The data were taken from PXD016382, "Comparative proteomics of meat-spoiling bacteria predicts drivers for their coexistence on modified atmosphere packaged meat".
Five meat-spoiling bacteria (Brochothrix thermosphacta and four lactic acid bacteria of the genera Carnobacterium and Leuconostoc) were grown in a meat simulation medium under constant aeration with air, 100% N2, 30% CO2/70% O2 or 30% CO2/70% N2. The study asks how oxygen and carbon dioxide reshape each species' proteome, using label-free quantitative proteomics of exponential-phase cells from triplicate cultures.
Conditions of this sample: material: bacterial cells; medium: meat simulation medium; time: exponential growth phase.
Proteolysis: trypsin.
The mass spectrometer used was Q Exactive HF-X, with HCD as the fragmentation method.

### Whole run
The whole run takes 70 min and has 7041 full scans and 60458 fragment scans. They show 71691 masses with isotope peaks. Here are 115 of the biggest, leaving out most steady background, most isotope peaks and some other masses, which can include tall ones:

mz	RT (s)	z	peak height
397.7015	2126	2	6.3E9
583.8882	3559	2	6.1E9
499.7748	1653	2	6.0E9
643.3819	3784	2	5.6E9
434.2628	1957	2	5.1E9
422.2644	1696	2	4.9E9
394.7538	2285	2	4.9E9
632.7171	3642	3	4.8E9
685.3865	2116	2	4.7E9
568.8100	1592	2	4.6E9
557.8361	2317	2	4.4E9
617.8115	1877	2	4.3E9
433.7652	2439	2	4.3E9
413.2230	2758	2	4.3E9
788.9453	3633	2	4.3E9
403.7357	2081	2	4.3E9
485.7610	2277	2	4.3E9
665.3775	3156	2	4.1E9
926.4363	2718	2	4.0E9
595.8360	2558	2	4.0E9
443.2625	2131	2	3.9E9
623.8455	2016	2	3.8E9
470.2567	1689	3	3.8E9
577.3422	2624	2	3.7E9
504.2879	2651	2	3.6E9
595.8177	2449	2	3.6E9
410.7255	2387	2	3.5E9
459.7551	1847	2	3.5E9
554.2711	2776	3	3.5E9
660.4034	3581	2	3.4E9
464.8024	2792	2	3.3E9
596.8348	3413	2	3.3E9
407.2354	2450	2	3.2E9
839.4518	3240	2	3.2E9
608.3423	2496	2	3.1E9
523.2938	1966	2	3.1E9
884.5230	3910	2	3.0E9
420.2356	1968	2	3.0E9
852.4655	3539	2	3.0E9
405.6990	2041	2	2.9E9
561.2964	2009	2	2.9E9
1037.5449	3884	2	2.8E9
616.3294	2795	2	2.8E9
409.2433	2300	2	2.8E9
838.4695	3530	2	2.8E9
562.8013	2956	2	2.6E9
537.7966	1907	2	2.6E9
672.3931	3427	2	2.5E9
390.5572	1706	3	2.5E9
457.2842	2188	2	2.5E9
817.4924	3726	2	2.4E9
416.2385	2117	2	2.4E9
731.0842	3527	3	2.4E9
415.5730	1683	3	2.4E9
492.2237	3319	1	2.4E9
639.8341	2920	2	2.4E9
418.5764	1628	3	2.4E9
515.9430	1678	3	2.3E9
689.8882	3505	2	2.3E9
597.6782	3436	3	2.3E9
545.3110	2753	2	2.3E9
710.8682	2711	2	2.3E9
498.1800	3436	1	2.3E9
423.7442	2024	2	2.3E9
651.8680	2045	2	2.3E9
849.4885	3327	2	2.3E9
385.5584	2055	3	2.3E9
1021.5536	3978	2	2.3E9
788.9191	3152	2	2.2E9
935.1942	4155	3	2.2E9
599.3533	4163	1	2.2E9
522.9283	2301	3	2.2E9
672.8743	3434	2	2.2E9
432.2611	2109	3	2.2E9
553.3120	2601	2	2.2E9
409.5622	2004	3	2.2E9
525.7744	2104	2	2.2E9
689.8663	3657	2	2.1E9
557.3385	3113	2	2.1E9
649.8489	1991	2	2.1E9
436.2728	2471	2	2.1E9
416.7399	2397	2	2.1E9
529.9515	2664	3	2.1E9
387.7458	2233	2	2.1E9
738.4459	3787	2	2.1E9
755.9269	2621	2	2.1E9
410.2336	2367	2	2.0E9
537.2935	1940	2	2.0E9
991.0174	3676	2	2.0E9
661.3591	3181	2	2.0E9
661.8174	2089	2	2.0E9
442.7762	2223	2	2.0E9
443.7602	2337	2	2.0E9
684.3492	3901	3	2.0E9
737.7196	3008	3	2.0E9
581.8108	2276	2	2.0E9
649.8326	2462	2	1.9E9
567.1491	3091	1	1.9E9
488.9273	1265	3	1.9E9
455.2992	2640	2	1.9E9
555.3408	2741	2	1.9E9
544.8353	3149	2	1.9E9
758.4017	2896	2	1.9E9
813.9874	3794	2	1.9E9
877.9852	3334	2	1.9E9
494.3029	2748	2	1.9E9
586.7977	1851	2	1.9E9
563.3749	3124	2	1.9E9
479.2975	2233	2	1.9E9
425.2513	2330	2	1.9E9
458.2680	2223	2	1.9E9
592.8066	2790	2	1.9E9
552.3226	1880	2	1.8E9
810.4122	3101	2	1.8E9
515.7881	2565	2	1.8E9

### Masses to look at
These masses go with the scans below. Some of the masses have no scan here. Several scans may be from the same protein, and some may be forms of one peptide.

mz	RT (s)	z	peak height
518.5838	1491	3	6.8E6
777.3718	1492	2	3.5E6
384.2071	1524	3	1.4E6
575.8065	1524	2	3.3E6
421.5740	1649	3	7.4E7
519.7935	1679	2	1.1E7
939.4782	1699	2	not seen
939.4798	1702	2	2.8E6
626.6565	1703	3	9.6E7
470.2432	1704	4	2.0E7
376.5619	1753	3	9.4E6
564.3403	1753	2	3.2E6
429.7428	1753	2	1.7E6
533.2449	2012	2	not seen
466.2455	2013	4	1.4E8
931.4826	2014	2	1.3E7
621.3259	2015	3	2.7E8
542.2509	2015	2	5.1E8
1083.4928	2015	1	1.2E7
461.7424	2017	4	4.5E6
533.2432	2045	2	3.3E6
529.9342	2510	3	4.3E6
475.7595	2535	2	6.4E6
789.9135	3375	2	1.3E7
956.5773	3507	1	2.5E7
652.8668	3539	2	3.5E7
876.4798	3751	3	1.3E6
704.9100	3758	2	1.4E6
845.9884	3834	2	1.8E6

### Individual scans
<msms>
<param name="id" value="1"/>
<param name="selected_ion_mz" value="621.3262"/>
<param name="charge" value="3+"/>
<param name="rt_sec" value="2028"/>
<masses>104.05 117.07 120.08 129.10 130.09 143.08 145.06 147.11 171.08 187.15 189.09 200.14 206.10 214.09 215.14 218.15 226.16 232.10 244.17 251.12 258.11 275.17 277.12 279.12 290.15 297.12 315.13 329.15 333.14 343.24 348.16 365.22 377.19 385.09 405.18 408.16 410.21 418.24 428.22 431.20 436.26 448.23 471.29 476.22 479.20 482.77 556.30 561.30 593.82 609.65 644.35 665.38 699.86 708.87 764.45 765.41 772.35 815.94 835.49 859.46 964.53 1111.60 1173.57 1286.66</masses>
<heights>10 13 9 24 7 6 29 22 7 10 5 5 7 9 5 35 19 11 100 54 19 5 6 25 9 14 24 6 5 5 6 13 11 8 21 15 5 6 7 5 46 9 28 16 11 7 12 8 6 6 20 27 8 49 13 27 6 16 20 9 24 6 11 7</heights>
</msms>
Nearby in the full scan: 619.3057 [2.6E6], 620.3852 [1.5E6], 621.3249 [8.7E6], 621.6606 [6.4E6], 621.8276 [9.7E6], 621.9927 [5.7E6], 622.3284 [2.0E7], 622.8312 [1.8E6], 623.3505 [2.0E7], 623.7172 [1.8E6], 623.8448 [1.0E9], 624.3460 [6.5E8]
Assignment: SGSTIETTMRPDDKVPK
ID confidence: confident
Labelled peaks:
147.11 → y1
244.17 → y2
343.24 → y3
593.82 → y10^2+
644.35 → y11^2+
708.87 → y12^2+
765.41 → y13^2+
815.94 → y14^2+
859.46 → y15^2+
145.06 → b2
232.10 → b3
333.14 → b4
129.10 → y1-H2O
130.09 → y1-NH3
226.16 → y2-H2O
699.86 → y12-H2O^2+
214.09 → b3-H2O
315.13 → b4-H2O
428.22 → b5-H2O
117.07 → a2
104.05 → imm M

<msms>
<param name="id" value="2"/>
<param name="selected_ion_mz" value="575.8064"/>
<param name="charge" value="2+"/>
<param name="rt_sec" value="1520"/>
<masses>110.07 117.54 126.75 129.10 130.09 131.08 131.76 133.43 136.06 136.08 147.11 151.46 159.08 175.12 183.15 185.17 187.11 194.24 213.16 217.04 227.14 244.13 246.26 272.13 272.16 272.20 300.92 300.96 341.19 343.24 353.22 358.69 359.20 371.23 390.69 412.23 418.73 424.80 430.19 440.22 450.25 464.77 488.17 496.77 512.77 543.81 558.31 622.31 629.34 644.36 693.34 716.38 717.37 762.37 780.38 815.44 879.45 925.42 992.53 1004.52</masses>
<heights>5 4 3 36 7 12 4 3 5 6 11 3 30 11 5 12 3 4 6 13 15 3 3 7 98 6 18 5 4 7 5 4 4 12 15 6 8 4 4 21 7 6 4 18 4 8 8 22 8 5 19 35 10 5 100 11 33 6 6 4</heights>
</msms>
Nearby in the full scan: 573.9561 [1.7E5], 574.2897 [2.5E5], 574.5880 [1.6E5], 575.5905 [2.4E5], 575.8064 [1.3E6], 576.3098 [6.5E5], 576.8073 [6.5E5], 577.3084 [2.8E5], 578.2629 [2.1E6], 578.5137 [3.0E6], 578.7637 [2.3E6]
Assignment: SALVSAGDM[Oxidation]KR
ID confidence: confident
Labelled peaks:
175.12 → y1
450.25 → y3
622.31 → y5
693.34 → y6
780.38 → y7
390.69 → y7^2+
879.45 → y8
440.22 → y8^2+
992.53 → y9
496.77 → y9^2+
159.08 → b2
272.16 → b3
371.23 → b4
558.31 → y5-CH4SO
629.34 → y6-CH4SO
716.38 → y7-CH4SO
762.37 → y7-H2O
464.77 → y9-CH4SO^2+
353.22 → b4-H2O
131.08 → a2
343.24 → a4
543.81 → prec-CH4SO^2+
185.17 → int. LV-CO
187.11 → int. VS
213.16 → int. LV

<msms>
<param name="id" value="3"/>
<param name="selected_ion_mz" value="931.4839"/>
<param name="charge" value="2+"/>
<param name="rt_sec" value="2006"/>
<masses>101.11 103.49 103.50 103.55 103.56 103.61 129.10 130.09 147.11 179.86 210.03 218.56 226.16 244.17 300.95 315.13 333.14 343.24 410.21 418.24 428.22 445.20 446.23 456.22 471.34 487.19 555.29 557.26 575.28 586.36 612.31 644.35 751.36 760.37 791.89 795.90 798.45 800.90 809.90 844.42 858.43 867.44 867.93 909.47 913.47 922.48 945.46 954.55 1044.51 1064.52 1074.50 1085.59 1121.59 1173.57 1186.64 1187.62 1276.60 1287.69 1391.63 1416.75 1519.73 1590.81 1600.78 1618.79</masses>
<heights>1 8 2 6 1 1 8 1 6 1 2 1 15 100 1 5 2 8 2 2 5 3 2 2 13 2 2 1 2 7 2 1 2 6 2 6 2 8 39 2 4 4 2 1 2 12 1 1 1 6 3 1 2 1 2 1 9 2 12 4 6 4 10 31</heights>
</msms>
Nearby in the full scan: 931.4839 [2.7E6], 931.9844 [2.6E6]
The same neutral mass as scan 1, in a different charge state and at about the same time. The peaks in common include that scan's b4, y1, y2, y3 and y11^2+.
Assignment: SGSTIETTMRPDDKVPK
ID confidence: confident
Labelled peaks:
147.11 → y1
244.17 → y2
343.24 → y3
471.34 → y4
586.36 → y5
798.45 → y7
954.55 → y8
1085.59 → y9
1186.64 → y10
1287.69 → y11
644.35 → y11^2+
1416.75 → y12
333.14 → b4
446.23 → b5
575.28 → b6
1064.52 → b10
1276.60 → b12
1391.63 → b13
1519.73 → b14
760.37 → b14^2+
1618.79 → b15
809.90 → b15^2+
858.43 → b16^2+
129.10 → y1-H2O
130.09 → y1-NH3
226.16 → y2-H2O
315.13 → b4-H2O
428.22 → b5-H2O
557.26 → b6-H2O
751.36 → b14-H2O^2+
1600.78 → b15-H2O
800.90 → b15-H2O^2+
418.24 → a5
922.48 → prec-H2O^2+
456.22 → int. PDDK
555.29 → int. PDDKV
101.11 → imm K

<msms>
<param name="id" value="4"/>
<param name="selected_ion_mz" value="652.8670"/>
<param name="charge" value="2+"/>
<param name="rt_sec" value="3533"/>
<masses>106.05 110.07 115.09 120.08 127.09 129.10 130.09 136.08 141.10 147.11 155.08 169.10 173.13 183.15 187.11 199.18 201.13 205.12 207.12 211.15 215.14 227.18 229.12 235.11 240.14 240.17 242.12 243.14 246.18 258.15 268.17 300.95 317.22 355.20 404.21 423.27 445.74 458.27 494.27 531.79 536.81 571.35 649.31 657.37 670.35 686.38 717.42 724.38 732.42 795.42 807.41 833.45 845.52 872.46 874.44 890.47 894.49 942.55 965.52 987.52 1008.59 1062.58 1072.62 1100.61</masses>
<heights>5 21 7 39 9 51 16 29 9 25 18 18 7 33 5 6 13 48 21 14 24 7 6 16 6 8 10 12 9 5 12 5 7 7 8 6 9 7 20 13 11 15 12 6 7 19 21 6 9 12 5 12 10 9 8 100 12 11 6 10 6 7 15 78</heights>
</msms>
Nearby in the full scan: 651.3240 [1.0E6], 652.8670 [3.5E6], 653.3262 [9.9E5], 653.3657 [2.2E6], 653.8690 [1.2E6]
Assignment: KTDLLDFGPIVS
ID confidence: confident
Labelled peaks:
106.05 → y1
205.12 → y2
458.27 → b4
571.35 → b5
686.38 → b6
833.45 → b7
890.47 → b8
445.74 → b8^2+
987.52 → b9
494.27 → b9^2+
1100.61 → b10
187.11 → y2-H2O
872.46 → b8-H2O
1072.62 → a10
268.17 → int. GPI
120.08 → imm F

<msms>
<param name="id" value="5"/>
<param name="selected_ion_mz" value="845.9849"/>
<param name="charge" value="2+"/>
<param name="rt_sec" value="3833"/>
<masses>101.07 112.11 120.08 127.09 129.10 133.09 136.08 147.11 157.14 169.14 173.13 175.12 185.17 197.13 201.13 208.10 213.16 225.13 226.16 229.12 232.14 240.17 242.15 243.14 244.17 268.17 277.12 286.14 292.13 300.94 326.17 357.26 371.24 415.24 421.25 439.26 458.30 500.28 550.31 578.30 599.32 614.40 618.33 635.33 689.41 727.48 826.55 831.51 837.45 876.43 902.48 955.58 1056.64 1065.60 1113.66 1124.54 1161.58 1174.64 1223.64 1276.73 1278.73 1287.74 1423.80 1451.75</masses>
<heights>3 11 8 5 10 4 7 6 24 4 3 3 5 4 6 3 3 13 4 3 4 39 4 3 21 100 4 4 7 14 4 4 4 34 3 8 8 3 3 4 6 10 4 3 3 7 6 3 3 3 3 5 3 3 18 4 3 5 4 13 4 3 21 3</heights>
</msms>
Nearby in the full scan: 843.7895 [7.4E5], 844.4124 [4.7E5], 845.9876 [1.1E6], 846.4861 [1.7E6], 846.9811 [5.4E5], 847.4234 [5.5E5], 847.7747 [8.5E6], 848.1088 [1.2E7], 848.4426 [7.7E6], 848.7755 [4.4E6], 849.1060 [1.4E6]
Assignment: [Delta:H(2)C(2)]-IQFYGTEVIGVTLPK
ID confidence: fairly confident
Labelled peaks:
147.11 → y1
244.17 → y2
357.26 → y3
458.30 → y4
614.40 → y6
727.48 → y7
826.55 → y8
955.58 → y9
1056.64 → y10
1113.66 → y11
1276.73 → y12
1423.80 → y13
268.17 → b2
415.24 → b3
578.30 → b4
635.33 → b5
129.10 → y1-H2O
226.16 → y2-H2O
112.11 → a1
240.17 → a2
550.31 → a4
173.13 → int. VT-CO
185.17 → int. VI-CO
201.13 → int. VT
213.16 → int. VI
229.12 → int. EV
101.07 → imm Q
120.08 → imm F
136.08 → imm Y

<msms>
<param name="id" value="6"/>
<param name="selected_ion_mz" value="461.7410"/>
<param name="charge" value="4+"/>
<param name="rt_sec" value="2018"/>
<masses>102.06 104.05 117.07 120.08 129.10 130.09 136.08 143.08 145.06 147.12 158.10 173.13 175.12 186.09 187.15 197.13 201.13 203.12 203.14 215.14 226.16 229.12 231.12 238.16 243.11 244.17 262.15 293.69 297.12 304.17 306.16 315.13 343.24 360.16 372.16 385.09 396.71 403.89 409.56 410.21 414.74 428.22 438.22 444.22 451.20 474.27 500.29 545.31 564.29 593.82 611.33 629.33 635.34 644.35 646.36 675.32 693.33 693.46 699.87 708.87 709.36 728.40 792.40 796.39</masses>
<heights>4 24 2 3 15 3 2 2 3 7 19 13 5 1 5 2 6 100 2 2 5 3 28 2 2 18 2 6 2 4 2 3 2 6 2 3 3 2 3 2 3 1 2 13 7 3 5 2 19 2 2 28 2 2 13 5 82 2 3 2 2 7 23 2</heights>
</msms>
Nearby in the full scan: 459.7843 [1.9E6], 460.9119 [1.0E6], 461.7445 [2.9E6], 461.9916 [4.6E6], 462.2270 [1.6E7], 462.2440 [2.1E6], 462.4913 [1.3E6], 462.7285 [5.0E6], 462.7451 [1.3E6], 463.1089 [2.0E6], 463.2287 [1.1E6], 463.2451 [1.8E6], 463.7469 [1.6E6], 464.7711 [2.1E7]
Assignment: not identified

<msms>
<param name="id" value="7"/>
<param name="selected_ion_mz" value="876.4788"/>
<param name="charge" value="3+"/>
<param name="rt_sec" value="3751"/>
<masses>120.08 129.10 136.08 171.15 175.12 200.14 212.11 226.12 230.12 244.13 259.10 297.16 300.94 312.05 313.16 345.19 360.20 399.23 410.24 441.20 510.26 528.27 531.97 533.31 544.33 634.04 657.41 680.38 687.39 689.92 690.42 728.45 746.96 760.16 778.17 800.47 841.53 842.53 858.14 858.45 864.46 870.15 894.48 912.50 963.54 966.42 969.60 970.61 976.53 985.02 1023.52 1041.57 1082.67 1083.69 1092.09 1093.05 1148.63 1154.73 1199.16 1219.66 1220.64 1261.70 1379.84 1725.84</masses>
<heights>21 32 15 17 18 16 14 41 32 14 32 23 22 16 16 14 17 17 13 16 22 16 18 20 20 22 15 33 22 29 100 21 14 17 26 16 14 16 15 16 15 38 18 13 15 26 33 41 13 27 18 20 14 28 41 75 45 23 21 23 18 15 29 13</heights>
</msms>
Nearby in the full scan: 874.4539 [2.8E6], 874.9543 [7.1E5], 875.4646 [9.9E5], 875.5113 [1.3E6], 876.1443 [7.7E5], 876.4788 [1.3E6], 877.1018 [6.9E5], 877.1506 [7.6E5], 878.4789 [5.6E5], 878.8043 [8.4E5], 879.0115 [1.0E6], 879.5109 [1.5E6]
Assignment: QTTITLEQELAHINAYLALEQAR selected as M+1
ID confidence: fairly confident
Labelled peaks:
175.12 → y1
687.39 → y6
800.47 → y7
963.54 → y8
1148.63 → y10
1261.70 → y11
985.02 → y17^2+
1041.57 → y18^2+
1092.09 → y19^2+
1199.16 → y21^2+
230.12 → b2
212.11 → b2-H2O
313.16 → b3-H2O
528.27 → b5-NH3
870.15 → prec-H2O^3+
136.08 → imm Y

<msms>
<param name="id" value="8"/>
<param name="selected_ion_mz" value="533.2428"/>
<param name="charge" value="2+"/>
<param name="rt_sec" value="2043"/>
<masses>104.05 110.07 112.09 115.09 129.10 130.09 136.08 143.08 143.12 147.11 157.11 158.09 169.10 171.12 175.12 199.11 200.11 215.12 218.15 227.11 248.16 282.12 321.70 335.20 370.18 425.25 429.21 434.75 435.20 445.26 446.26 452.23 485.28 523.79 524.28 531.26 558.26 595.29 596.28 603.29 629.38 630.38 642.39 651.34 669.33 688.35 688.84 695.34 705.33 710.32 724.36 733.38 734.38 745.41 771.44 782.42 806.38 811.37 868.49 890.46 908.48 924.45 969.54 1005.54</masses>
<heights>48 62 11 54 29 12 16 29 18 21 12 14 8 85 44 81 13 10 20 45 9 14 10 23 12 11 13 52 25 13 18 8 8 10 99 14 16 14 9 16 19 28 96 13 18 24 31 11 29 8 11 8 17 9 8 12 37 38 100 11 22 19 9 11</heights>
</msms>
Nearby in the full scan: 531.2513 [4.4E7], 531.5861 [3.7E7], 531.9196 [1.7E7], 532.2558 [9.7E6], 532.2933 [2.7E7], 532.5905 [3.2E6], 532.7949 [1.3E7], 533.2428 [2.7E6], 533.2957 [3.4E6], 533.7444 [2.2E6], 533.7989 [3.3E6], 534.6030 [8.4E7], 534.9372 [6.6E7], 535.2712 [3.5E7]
Assignment: AGMTFEQD[Dehydrated]GK
ID confidence: doubtful
Labelled peaks:
147.11 → y1
429.21 → y4
558.26 → y5
705.33 → y6
806.38 → y7
129.10 → y1-H2O
130.09 → y1-NH3
104.05 → imm M

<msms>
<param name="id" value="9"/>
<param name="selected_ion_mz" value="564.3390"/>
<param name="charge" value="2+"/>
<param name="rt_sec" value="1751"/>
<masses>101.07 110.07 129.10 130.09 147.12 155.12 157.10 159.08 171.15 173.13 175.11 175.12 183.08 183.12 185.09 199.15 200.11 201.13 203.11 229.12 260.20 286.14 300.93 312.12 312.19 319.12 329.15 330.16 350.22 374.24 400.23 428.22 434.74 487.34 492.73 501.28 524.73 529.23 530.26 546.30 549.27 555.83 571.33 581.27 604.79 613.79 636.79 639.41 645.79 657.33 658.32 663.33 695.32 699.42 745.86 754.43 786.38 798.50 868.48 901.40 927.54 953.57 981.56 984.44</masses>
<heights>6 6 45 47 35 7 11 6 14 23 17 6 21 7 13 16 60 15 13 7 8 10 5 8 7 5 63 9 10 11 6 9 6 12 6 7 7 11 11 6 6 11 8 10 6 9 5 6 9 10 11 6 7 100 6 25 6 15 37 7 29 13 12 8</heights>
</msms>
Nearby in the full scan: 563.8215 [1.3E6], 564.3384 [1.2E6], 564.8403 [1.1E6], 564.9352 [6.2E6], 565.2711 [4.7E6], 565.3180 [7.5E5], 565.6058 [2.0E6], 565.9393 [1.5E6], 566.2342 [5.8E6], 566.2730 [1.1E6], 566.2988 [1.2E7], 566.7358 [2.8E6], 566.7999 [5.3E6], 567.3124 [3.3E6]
Assignment: IRQQLDNIK
ID confidence: fairly confident
Labelled peaks:
147.12 → y1
260.20 → y2
374.24 → y3
639.41 → b5
754.43 → b6
868.48 → b7
434.74 → b7^2+
981.56 → b8
129.10 → y1-H2O
130.09 → y1-NH3
953.57 → a8
101.07 → imm Q

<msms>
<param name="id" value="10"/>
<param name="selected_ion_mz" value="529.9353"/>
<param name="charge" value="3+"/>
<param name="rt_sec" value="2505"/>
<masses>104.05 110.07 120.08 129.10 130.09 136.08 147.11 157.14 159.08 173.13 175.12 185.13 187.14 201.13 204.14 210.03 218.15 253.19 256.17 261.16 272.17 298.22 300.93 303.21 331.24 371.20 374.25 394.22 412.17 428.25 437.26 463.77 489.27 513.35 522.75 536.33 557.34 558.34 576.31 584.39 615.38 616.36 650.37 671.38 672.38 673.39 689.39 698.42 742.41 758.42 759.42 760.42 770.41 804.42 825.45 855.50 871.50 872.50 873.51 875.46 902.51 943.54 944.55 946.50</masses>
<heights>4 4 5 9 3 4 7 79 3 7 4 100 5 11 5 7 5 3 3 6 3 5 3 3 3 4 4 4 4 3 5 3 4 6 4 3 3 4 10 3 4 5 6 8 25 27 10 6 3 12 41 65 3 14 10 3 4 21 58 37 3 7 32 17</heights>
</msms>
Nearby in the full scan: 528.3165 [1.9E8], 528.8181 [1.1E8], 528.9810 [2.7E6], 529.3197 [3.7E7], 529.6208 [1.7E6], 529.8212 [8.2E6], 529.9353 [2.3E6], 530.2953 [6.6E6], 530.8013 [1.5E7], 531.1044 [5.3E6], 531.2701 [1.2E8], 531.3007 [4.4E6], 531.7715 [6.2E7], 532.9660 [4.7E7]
Assignment: unknown

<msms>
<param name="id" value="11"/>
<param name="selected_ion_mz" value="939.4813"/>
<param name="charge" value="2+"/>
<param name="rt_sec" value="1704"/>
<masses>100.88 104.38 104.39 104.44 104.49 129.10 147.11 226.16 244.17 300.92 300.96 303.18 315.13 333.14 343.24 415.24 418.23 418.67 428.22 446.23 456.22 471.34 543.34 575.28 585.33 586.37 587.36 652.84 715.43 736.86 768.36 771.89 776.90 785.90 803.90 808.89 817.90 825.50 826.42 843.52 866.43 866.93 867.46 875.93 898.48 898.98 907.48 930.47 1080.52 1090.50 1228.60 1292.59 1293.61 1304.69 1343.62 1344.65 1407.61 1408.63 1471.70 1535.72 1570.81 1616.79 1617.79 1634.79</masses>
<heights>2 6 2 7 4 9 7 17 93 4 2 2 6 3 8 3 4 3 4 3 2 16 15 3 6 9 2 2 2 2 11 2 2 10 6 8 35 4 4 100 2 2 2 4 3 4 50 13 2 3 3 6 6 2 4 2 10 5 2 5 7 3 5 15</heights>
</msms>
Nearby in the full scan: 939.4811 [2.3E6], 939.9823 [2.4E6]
Relative to scan 1, this peptide measures about 15.99 Da heavier. Shared peaks include scan 1's b4, y1, y2 and y3. Moved by the same mass, divided by the ion's charge: that scan's y15^2+ to 867.46.
Assignment: SGSTIETTM[Oxidation]RPDDKVPK
ID confidence: confident
Labelled peaks:
147.11 → y1
244.17 → y2
343.24 → y3
471.34 → y4
586.37 → y5
867.46 → y15^2+
333.14 → b4
446.23 → b5
575.28 → b6
1080.52 → b10
1292.59 → b12
1407.61 → b13
1535.72 → b14
768.36 → b14^2+
1634.79 → b15
817.90 → b15^2+
866.43 → b16^2+
129.10 → y1-H2O
226.16 → y2-H2O
315.13 → b4-H2O
428.22 → b5-H2O
1228.60 → b12-CH4SO
1616.79 → b15-H2O
1617.79 → b15-NH3
808.89 → b15-H2O^2+
418.23 → a5
907.48 → prec-CH4SO^2+
930.47 → prec-H2O^2+
456.22 → int. PDDK
866.93 → b16^2+ isotope

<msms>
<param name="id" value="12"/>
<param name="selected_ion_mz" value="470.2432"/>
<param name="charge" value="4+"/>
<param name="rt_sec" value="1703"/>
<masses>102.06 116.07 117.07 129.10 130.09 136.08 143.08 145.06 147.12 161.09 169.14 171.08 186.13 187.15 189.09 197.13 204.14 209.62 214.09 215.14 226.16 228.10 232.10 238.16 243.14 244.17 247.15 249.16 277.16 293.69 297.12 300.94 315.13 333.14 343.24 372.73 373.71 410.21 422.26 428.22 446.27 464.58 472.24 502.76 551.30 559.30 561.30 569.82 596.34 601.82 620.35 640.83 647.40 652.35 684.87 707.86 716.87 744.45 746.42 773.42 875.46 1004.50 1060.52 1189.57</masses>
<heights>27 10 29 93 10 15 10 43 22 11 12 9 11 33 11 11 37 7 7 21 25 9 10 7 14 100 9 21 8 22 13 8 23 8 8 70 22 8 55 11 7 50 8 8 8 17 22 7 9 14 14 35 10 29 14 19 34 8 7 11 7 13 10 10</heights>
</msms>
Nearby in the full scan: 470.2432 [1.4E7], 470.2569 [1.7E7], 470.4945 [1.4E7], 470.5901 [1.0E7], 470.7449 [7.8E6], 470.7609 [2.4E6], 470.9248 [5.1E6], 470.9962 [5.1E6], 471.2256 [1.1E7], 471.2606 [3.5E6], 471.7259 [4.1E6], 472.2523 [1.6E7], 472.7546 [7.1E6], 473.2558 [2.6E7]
The same neutral mass as scan 11, in a different charge state and at about the same time. The peaks in common include scan 11's b4, y1, y2 and y3.
Assignment: SGSTIETTM[Oxidation]RPDDKVPK
ID confidence: confident
Labelled peaks:
147.12 → y1
244.17 → y2
343.24 → y3
293.69 → y5^2+
551.30 → y9^2+
601.82 → y10^2+
652.35 → y11^2+
716.87 → y12^2+
773.42 → y13^2+
145.06 → b2
232.10 → b3
333.14 → b4
129.10 → y1-H2O
130.09 → y1-NH3
226.16 → y2-H2O
569.82 → y10-CH4SO^2+
620.35 → y11-CH4SO^2+
684.87 → y12-CH4SO^2+
707.86 → y12-H2O^2+
214.09 → b3-H2O
315.13 → b4-H2O
428.22 → b5-H2O
117.07 → a2
102.06 → imm E
Probable second peptide in the scan: KYIEEGKDLEGK/3 at m/z 470.26, with y2 204.14, y4 446.27, y5 561.30, y7 746.42, y8 875.46, y9 1004.50

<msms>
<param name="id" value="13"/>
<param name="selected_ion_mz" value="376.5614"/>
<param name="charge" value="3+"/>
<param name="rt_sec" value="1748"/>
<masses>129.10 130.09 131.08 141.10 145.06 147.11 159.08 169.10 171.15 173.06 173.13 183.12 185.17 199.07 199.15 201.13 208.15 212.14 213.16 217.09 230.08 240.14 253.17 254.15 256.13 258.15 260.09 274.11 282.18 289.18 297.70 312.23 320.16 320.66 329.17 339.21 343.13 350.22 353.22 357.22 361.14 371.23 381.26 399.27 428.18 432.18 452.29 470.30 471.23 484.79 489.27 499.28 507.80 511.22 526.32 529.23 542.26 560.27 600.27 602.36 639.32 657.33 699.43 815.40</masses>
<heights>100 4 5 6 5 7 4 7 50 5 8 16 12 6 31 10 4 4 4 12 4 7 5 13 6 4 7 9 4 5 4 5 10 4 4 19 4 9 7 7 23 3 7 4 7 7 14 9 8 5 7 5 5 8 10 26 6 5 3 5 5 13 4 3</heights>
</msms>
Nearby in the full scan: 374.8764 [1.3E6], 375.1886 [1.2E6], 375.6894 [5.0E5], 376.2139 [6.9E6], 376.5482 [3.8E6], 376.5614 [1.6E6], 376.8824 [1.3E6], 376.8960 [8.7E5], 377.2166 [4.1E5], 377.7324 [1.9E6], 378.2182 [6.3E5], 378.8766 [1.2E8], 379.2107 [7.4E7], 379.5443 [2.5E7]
Assignment: IRQQLDNIK
ID confidence: fairly confident
Labelled peaks:
147.11 → y1
489.27 → y4
602.36 → y5
507.80 → y8^2+
526.32 → b4
129.10 → y1-H2O
130.09 → y1-NH3
357.22 → y3-NH3
499.28 → y8-NH3^2+
253.17 → b2-NH3

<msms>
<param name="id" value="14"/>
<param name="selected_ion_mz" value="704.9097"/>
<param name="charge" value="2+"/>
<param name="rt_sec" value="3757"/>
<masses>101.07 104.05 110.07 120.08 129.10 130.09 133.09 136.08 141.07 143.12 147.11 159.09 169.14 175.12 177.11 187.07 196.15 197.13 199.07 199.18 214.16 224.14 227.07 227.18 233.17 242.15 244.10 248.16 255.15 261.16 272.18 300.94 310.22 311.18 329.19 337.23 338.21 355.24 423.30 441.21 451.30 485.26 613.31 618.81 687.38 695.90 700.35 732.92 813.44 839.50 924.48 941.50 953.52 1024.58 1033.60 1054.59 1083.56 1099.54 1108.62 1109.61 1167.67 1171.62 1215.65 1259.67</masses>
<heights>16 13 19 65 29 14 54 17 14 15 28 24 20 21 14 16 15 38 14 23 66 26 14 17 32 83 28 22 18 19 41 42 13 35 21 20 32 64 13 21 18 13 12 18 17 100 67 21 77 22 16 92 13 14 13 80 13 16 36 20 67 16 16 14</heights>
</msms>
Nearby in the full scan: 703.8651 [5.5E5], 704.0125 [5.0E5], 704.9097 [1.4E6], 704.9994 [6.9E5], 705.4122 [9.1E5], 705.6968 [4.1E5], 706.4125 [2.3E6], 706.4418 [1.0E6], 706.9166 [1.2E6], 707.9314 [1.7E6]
Assignment: QLLLQLSQYFR
ID confidence: confident
Labelled peaks:
175.12 → y1
485.26 → y3
613.31 → y4
700.35 → y5
813.44 → y6
941.50 → y7
1054.59 → y8
1167.67 → y9
242.15 → b2
355.24 → b3
224.14 → b2-H2O
337.23 → b3-H2O
338.21 → b3-NH3
451.30 → b4-NH3
101.07 → a1
214.16 → a2
695.90 → prec-H2O^2+
199.18 → int. LL-CO
227.18 → int. LL
311.18 → int. QLS-H2O
329.19 → int. QLS
120.08 → imm F
136.08 → imm Y

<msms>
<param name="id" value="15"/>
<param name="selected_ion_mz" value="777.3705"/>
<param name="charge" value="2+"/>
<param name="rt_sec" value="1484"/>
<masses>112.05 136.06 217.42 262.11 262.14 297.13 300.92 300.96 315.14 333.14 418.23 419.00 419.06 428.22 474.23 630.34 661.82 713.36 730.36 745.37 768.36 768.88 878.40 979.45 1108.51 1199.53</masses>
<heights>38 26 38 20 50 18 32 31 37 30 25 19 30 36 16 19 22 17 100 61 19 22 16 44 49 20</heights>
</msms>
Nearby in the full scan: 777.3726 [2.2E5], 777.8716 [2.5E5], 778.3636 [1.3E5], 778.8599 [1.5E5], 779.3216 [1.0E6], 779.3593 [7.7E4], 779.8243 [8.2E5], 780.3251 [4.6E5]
Compared with scan 3, the neutral mass is about 308.23 Da lighter. Recurring here: scan 3's b4. Shifted by that mass: that scan's y10 to 878.40 (y7 here), y11 to 979.45 (y8 here), y12 to 1108.51 (y9 here).
Assignment: SGSTIETTM[Oxidation]RPDDK
ID confidence: fairly confident
Labelled peaks:
262.14 → y2
474.23 → y4
630.34 → y5
878.40 → y7
979.45 → y8
1108.51 → y9
661.82 → y11^2+
333.14 → b4
315.14 → b4-H2O
428.22 → b5-H2O
745.37 → prec-CH4SO^2+
768.36 → prec-H2O^2+

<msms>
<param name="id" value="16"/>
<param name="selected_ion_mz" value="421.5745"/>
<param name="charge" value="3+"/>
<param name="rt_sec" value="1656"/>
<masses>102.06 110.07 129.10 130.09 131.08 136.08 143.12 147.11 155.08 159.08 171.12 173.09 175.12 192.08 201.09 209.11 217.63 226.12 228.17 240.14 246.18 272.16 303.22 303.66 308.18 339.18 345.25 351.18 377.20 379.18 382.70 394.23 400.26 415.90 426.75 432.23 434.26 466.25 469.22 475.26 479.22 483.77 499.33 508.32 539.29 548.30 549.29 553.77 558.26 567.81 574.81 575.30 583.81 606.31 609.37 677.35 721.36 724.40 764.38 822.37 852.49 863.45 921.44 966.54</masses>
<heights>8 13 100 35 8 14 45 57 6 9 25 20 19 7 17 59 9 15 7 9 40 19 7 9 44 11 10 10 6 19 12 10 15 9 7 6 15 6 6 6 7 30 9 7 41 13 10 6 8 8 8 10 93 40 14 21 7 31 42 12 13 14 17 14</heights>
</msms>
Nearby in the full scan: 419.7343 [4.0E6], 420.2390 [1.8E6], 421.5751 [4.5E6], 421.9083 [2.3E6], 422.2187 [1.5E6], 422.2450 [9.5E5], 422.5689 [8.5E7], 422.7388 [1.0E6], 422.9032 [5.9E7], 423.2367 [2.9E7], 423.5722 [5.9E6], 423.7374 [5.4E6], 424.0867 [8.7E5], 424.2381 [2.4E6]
Assignment: KSALVSAGDMKR
ID confidence: confident
Labelled peaks:
175.12 → y1
303.22 → y2
434.26 → y3
217.63 → y3^2+
549.29 → y4
606.31 → y5
303.66 → y5^2+
677.35 → y6
339.18 → y6^2+
764.38 → y7
382.70 → y7^2+
863.45 → y8
432.23 → y8^2+
567.81 → y11^2+
400.26 → b4
499.33 → b5
415.90 → prec-NH3^3+
Probable second peptide in the scan: VAENKDTYVVK/3 at m/z 422.57, with y1 147.11, b2 171.12, y2 246.18, y3 345.25, y4 508.32, y5 609.37, y6 724.40, y7 852.49, b8 921.44, y8 966.54

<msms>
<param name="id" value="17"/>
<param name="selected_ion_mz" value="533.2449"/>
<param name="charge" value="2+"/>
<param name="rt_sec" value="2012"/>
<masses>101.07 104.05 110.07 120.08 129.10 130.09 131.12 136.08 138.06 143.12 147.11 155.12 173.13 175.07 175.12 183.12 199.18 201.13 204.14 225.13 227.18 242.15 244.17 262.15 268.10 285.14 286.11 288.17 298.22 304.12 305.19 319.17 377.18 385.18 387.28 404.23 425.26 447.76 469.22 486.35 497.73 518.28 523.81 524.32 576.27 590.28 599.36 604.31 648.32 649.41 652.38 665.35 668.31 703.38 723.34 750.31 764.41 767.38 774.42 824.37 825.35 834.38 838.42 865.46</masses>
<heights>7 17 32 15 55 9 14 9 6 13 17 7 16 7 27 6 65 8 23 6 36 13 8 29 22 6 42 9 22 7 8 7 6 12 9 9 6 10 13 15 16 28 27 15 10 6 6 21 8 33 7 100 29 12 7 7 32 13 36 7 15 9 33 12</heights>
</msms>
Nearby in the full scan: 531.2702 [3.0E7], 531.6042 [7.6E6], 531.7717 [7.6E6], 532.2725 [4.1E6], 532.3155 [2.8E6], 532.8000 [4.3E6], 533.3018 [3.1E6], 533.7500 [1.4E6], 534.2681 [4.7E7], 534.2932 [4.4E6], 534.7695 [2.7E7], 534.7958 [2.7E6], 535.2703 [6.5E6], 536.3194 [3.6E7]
Assignment: AGMT[Dehydrated]FEQDGK
ID confidence: doubtful
Labelled peaks:
147.11 → y1
204.14 → y2
319.17 → y3
576.27 → y5
723.34 → y6
469.22 → y8^2+
497.73 → y9^2+
129.10 → y1-H2O
130.09 → y1-NH3
101.07 → a2
104.05 → imm M
120.08 → imm F

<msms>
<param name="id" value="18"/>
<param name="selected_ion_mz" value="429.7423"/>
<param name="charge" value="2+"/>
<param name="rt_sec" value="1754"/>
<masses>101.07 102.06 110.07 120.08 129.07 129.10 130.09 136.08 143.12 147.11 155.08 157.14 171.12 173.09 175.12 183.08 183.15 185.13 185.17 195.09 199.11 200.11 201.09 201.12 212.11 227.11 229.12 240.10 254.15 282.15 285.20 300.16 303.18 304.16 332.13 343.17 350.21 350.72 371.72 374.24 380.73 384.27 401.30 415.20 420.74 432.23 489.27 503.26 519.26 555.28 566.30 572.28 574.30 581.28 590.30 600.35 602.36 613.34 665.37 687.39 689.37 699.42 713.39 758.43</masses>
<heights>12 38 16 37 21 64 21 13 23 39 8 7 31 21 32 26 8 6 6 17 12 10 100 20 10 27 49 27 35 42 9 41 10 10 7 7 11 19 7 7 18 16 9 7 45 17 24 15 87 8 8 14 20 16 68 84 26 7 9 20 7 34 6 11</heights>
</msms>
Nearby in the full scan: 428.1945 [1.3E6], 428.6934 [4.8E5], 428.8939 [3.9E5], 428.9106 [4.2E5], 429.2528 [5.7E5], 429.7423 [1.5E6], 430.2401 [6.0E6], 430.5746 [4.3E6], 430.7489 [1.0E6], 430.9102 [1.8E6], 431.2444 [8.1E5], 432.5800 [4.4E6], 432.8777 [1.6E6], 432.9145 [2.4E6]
Against scan 13, this peptide measures about 269.19 Da lighter. Recurring here: that scan's y1, y4 and y5.
Assignment: QQLDNIK
ID confidence: confident
Labelled peaks:
147.11 → y1
374.24 → y3
489.27 → y4
602.36 → y5
130.09 → y1-NH3
713.39 → y6-NH3
240.10 → b2-NH3
581.28 → b5-H2O
101.07 → a1
420.74 → prec-H2O^2+

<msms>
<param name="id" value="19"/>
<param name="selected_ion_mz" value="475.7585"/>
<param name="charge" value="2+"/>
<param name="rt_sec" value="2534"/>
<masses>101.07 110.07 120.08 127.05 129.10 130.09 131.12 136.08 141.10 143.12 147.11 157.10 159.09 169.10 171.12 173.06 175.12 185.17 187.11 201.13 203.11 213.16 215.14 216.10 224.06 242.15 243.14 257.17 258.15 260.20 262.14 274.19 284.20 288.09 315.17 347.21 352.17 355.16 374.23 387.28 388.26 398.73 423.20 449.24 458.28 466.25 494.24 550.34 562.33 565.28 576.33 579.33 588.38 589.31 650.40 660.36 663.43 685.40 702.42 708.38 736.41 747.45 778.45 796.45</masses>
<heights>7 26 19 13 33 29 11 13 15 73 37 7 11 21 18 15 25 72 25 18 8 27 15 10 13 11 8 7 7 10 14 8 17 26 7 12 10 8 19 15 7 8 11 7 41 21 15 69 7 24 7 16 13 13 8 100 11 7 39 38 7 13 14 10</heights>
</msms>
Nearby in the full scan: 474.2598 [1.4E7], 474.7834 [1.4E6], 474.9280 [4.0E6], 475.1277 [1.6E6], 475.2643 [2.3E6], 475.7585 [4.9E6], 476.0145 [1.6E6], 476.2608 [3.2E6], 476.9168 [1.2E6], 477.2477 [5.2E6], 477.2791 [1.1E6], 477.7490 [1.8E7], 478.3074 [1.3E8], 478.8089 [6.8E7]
Assignment: GDDIYIVR
ID confidence: fairly confident
Labelled peaks:
175.12 → y1
274.19 → y2
387.28 → y3
550.34 → y4
663.43 → y5
778.45 → y6
173.06 → b2
288.09 → b3
257.17 → y2-NH3
136.08 → imm Y
Probable second peptide in the scan: DVHAAAIPAVSAPHLGSASK/4 at m/z 475.52, with y1 147.11, b3 352.17, b4 423.20, y5 449.24, b5 494.24, y6 562.33, b6 565.28, y8 796.45

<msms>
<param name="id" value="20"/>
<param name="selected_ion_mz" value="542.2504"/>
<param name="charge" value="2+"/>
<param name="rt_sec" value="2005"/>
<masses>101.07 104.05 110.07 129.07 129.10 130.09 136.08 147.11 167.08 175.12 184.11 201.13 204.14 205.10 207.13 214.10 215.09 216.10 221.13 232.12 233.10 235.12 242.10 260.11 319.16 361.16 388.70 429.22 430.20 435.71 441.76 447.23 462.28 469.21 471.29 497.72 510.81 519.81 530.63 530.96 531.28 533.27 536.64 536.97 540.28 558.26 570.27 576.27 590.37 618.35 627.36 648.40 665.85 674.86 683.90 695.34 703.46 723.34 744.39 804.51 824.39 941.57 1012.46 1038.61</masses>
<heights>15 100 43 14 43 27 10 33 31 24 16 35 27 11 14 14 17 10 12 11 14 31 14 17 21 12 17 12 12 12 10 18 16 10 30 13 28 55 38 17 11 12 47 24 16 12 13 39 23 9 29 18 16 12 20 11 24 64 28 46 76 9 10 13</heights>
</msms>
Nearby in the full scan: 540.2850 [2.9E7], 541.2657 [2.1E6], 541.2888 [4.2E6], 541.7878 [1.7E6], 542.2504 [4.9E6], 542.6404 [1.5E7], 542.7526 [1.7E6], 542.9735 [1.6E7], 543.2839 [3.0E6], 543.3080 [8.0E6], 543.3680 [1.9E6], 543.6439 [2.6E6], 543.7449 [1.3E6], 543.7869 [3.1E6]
Assignment: AGMTFEQDGK
ID confidence: confident
Labelled peaks:
147.11 → y1
204.14 → y2
319.16 → y3
447.23 → y4
576.27 → y5
723.34 → y6
824.39 → y7
1012.46 → y9
129.07 → b2
260.11 → b3
361.16 → b4
129.10 → y1-H2O
130.09 → y1-NH3
430.20 → y4-NH3
558.26 → y5-H2O
469.21 → y8-H2O^2+
497.72 → y9-H2O^2+
242.10 → b3-H2O
101.07 → a2
232.12 → a3
104.05 → imm M
Probable second peptide in the scan: QMITNPHTISSIKR/3 at m/z 542.64, with y1 175.12, y5 590.37, y6 703.46, y7 804.51, y8 941.57, y9 1038.61

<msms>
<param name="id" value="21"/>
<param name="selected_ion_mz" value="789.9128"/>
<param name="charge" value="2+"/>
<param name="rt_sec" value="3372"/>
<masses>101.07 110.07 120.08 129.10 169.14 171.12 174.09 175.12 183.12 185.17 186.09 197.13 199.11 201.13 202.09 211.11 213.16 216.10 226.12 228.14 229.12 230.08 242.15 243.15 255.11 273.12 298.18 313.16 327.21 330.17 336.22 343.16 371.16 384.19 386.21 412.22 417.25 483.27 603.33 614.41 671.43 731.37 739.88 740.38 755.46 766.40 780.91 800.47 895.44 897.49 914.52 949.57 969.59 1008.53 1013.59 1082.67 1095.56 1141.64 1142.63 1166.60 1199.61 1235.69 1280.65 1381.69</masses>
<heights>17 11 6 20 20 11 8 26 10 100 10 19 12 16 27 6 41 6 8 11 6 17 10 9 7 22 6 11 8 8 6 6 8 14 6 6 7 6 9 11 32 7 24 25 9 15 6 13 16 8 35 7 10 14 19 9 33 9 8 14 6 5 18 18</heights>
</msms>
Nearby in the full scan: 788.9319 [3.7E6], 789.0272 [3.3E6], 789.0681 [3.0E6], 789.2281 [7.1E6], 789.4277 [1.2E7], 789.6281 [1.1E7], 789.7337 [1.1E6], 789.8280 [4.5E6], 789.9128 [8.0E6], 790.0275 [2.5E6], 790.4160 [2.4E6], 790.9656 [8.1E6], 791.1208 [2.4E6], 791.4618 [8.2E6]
Assignment: unidentified

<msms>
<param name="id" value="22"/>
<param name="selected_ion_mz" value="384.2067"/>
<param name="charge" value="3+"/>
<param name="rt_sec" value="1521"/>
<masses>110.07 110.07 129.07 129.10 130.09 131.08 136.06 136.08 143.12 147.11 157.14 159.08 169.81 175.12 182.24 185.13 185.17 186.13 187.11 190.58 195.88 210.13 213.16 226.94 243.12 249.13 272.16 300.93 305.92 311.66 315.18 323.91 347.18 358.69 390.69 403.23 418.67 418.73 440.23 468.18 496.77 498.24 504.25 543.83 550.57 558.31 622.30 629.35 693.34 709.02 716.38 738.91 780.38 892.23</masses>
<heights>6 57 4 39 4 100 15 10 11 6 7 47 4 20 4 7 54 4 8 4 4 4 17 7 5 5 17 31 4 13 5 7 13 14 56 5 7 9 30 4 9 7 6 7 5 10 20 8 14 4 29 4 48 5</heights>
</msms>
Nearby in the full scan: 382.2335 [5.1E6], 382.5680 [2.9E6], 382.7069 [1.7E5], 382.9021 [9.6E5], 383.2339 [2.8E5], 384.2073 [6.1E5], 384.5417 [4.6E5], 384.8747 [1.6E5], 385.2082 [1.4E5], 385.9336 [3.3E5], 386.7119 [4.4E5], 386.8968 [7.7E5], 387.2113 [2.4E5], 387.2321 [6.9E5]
Same neutral mass as scan 2, in a different charge state and at about the same time. The peaks in common include scan 2's b3, y1, y5, y6, y7, y7^2+, y8^2+ and y9^2+.
Assignment: SALVSAGDM[Oxidation]KR
ID confidence: confident
Labelled peaks:
175.12 → y1
622.30 → y5
311.66 → y5^2+
693.34 → y6
347.18 → y6^2+
780.38 → y7
390.69 → y7^2+
440.23 → y8^2+
496.77 → y9^2+
159.08 → b2
272.16 → b3
558.31 → y5-CH4SO
629.35 → y6-CH4SO
315.18 → y6-CH4SO^2+
716.38 → y7-CH4SO
358.69 → y7-CH4SO^2+
131.08 → a2
129.07 → int. AG
157.14 → int. AL-CO
185.13 → int. AL
185.17 → int. LV-CO
187.11 → int. VS
213.16 → int. LV

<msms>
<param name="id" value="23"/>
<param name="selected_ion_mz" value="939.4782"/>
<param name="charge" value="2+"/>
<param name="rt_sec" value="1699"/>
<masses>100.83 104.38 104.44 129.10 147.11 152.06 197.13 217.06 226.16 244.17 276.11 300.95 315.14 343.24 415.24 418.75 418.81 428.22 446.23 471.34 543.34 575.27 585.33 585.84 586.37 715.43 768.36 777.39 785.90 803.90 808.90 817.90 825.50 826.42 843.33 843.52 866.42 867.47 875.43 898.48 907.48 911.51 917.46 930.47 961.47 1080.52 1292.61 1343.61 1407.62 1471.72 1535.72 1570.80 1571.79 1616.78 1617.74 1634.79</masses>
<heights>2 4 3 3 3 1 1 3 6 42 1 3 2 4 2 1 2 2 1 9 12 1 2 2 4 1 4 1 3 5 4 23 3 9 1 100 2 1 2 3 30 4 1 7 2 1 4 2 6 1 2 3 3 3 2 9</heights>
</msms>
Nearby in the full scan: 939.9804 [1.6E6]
Same neutral mass as scan 12, at another charge and at about the same time. The peaks in common include scan 12's y1, y2 and y3.
Assignment: SGSTIETTM[Oxidation]RPDDKVPK
ID confidence: confident
Labelled peaks:
147.11 → y1
244.17 → y2
343.24 → y3
471.34 → y4
586.37 → y5
446.23 → b5
575.27 → b6
1080.52 → b10
1292.61 → b12
1407.62 → b13
1535.72 → b14
768.36 → b14^2+
1634.79 → b15
817.90 → b15^2+
866.42 → b16^2+
129.10 → y1-H2O
226.16 → y2-H2O
315.14 → b4-H2O
428.22 → b5-H2O
1471.72 → b14-CH4SO
1570.80 → b15-CH4SO
1616.78 → b15-H2O
1617.74 → b15-NH3
808.90 → b15-H2O^2+
907.48 → prec-CH4SO^2+
930.47 → prec-H2O^2+

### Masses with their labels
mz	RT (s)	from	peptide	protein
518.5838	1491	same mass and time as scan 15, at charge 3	SGSTIETTM[Oxidation]RPDDK	efp
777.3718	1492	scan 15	SGSTIETTM[Oxidation]RPDDK	efp
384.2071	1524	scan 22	SALVSAGDM[Oxidation]KR	rpmI
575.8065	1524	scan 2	SALVSAGDM[Oxidation]KR	rpmI
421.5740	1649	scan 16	KSALVSAGDMKR	rpmI
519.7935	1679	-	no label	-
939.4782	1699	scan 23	SGSTIETTM[Oxidation]RPDDKVPK	efp
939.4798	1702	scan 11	SGSTIETTM[Oxidation]RPDDKVPK	efp
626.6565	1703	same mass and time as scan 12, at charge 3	SGSTIETTM[Oxidation]RPDDKVPK	efp
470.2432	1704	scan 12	SGSTIETTM[Oxidation]RPDDKVPK	efp
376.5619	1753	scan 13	IRQQLDNIK	rpmI
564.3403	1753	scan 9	IRQQLDNIK	rpmI
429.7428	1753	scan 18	QQLDNIK	rpmI
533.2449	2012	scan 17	AGMT[Dehydrated]FEQDGK (only a guess)	efp, if the peptide is right
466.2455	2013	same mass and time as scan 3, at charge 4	SGSTIETTMRPDDKVPK	efp
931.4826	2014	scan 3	SGSTIETTMRPDDKVPK	efp
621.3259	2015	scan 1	SGSTIETTMRPDDKVPK	efp
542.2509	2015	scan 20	AGMTFEQDGK	efp
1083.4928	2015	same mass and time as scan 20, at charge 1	AGMTFEQDGK	efp
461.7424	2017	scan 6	no label	-
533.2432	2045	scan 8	AGMTFEQD[Dehydrated]GK (only a guess)	efp, if the peptide is right
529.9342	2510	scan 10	no label	-
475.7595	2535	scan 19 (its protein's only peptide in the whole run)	GDDIYIVR	DUF1453 domain-containing protein (A0A1D2LKC1) (rests on one peptide)
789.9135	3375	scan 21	no label	-
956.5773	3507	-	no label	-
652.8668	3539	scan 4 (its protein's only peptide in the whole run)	KTDLLDFGPIVS	FeS cluster biogenesis domain-containing protein (A0A1D2K8N2) (rests on one peptide)
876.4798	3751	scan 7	QTTITLEQELAHINAYLALEQAR selected as M+1	lytS
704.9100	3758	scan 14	QLLLQLSQYFR	lytS
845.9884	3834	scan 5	[Delta:H(2)C(2)]-IQFYGTEVIGVTLPK	efp

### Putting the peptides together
- Scans 1, 3, 5, 11, 12, 15, 20 and 23: 4 peptides of Elongation factor P (efp, A0A1D2LCJ3). These scans cover residues 9-18, 46-62 and 113-127 of its 187 residues. Scans 8 and 17 may belong here too.
- Scans 2, 9, 13, 16, 18 and 22: 4 peptides of Large ribosomal subunit protein bL35 (rpmI, A0A1D2KL98). These scans cover residues 46-66 of its 66 residues.
- Scans 7 and 14: 2 peptides of Sensor histidine kinase (lytS, A0A1D2L0S9). These scans cover residues 412-422 and 430-452 of its 584 residues.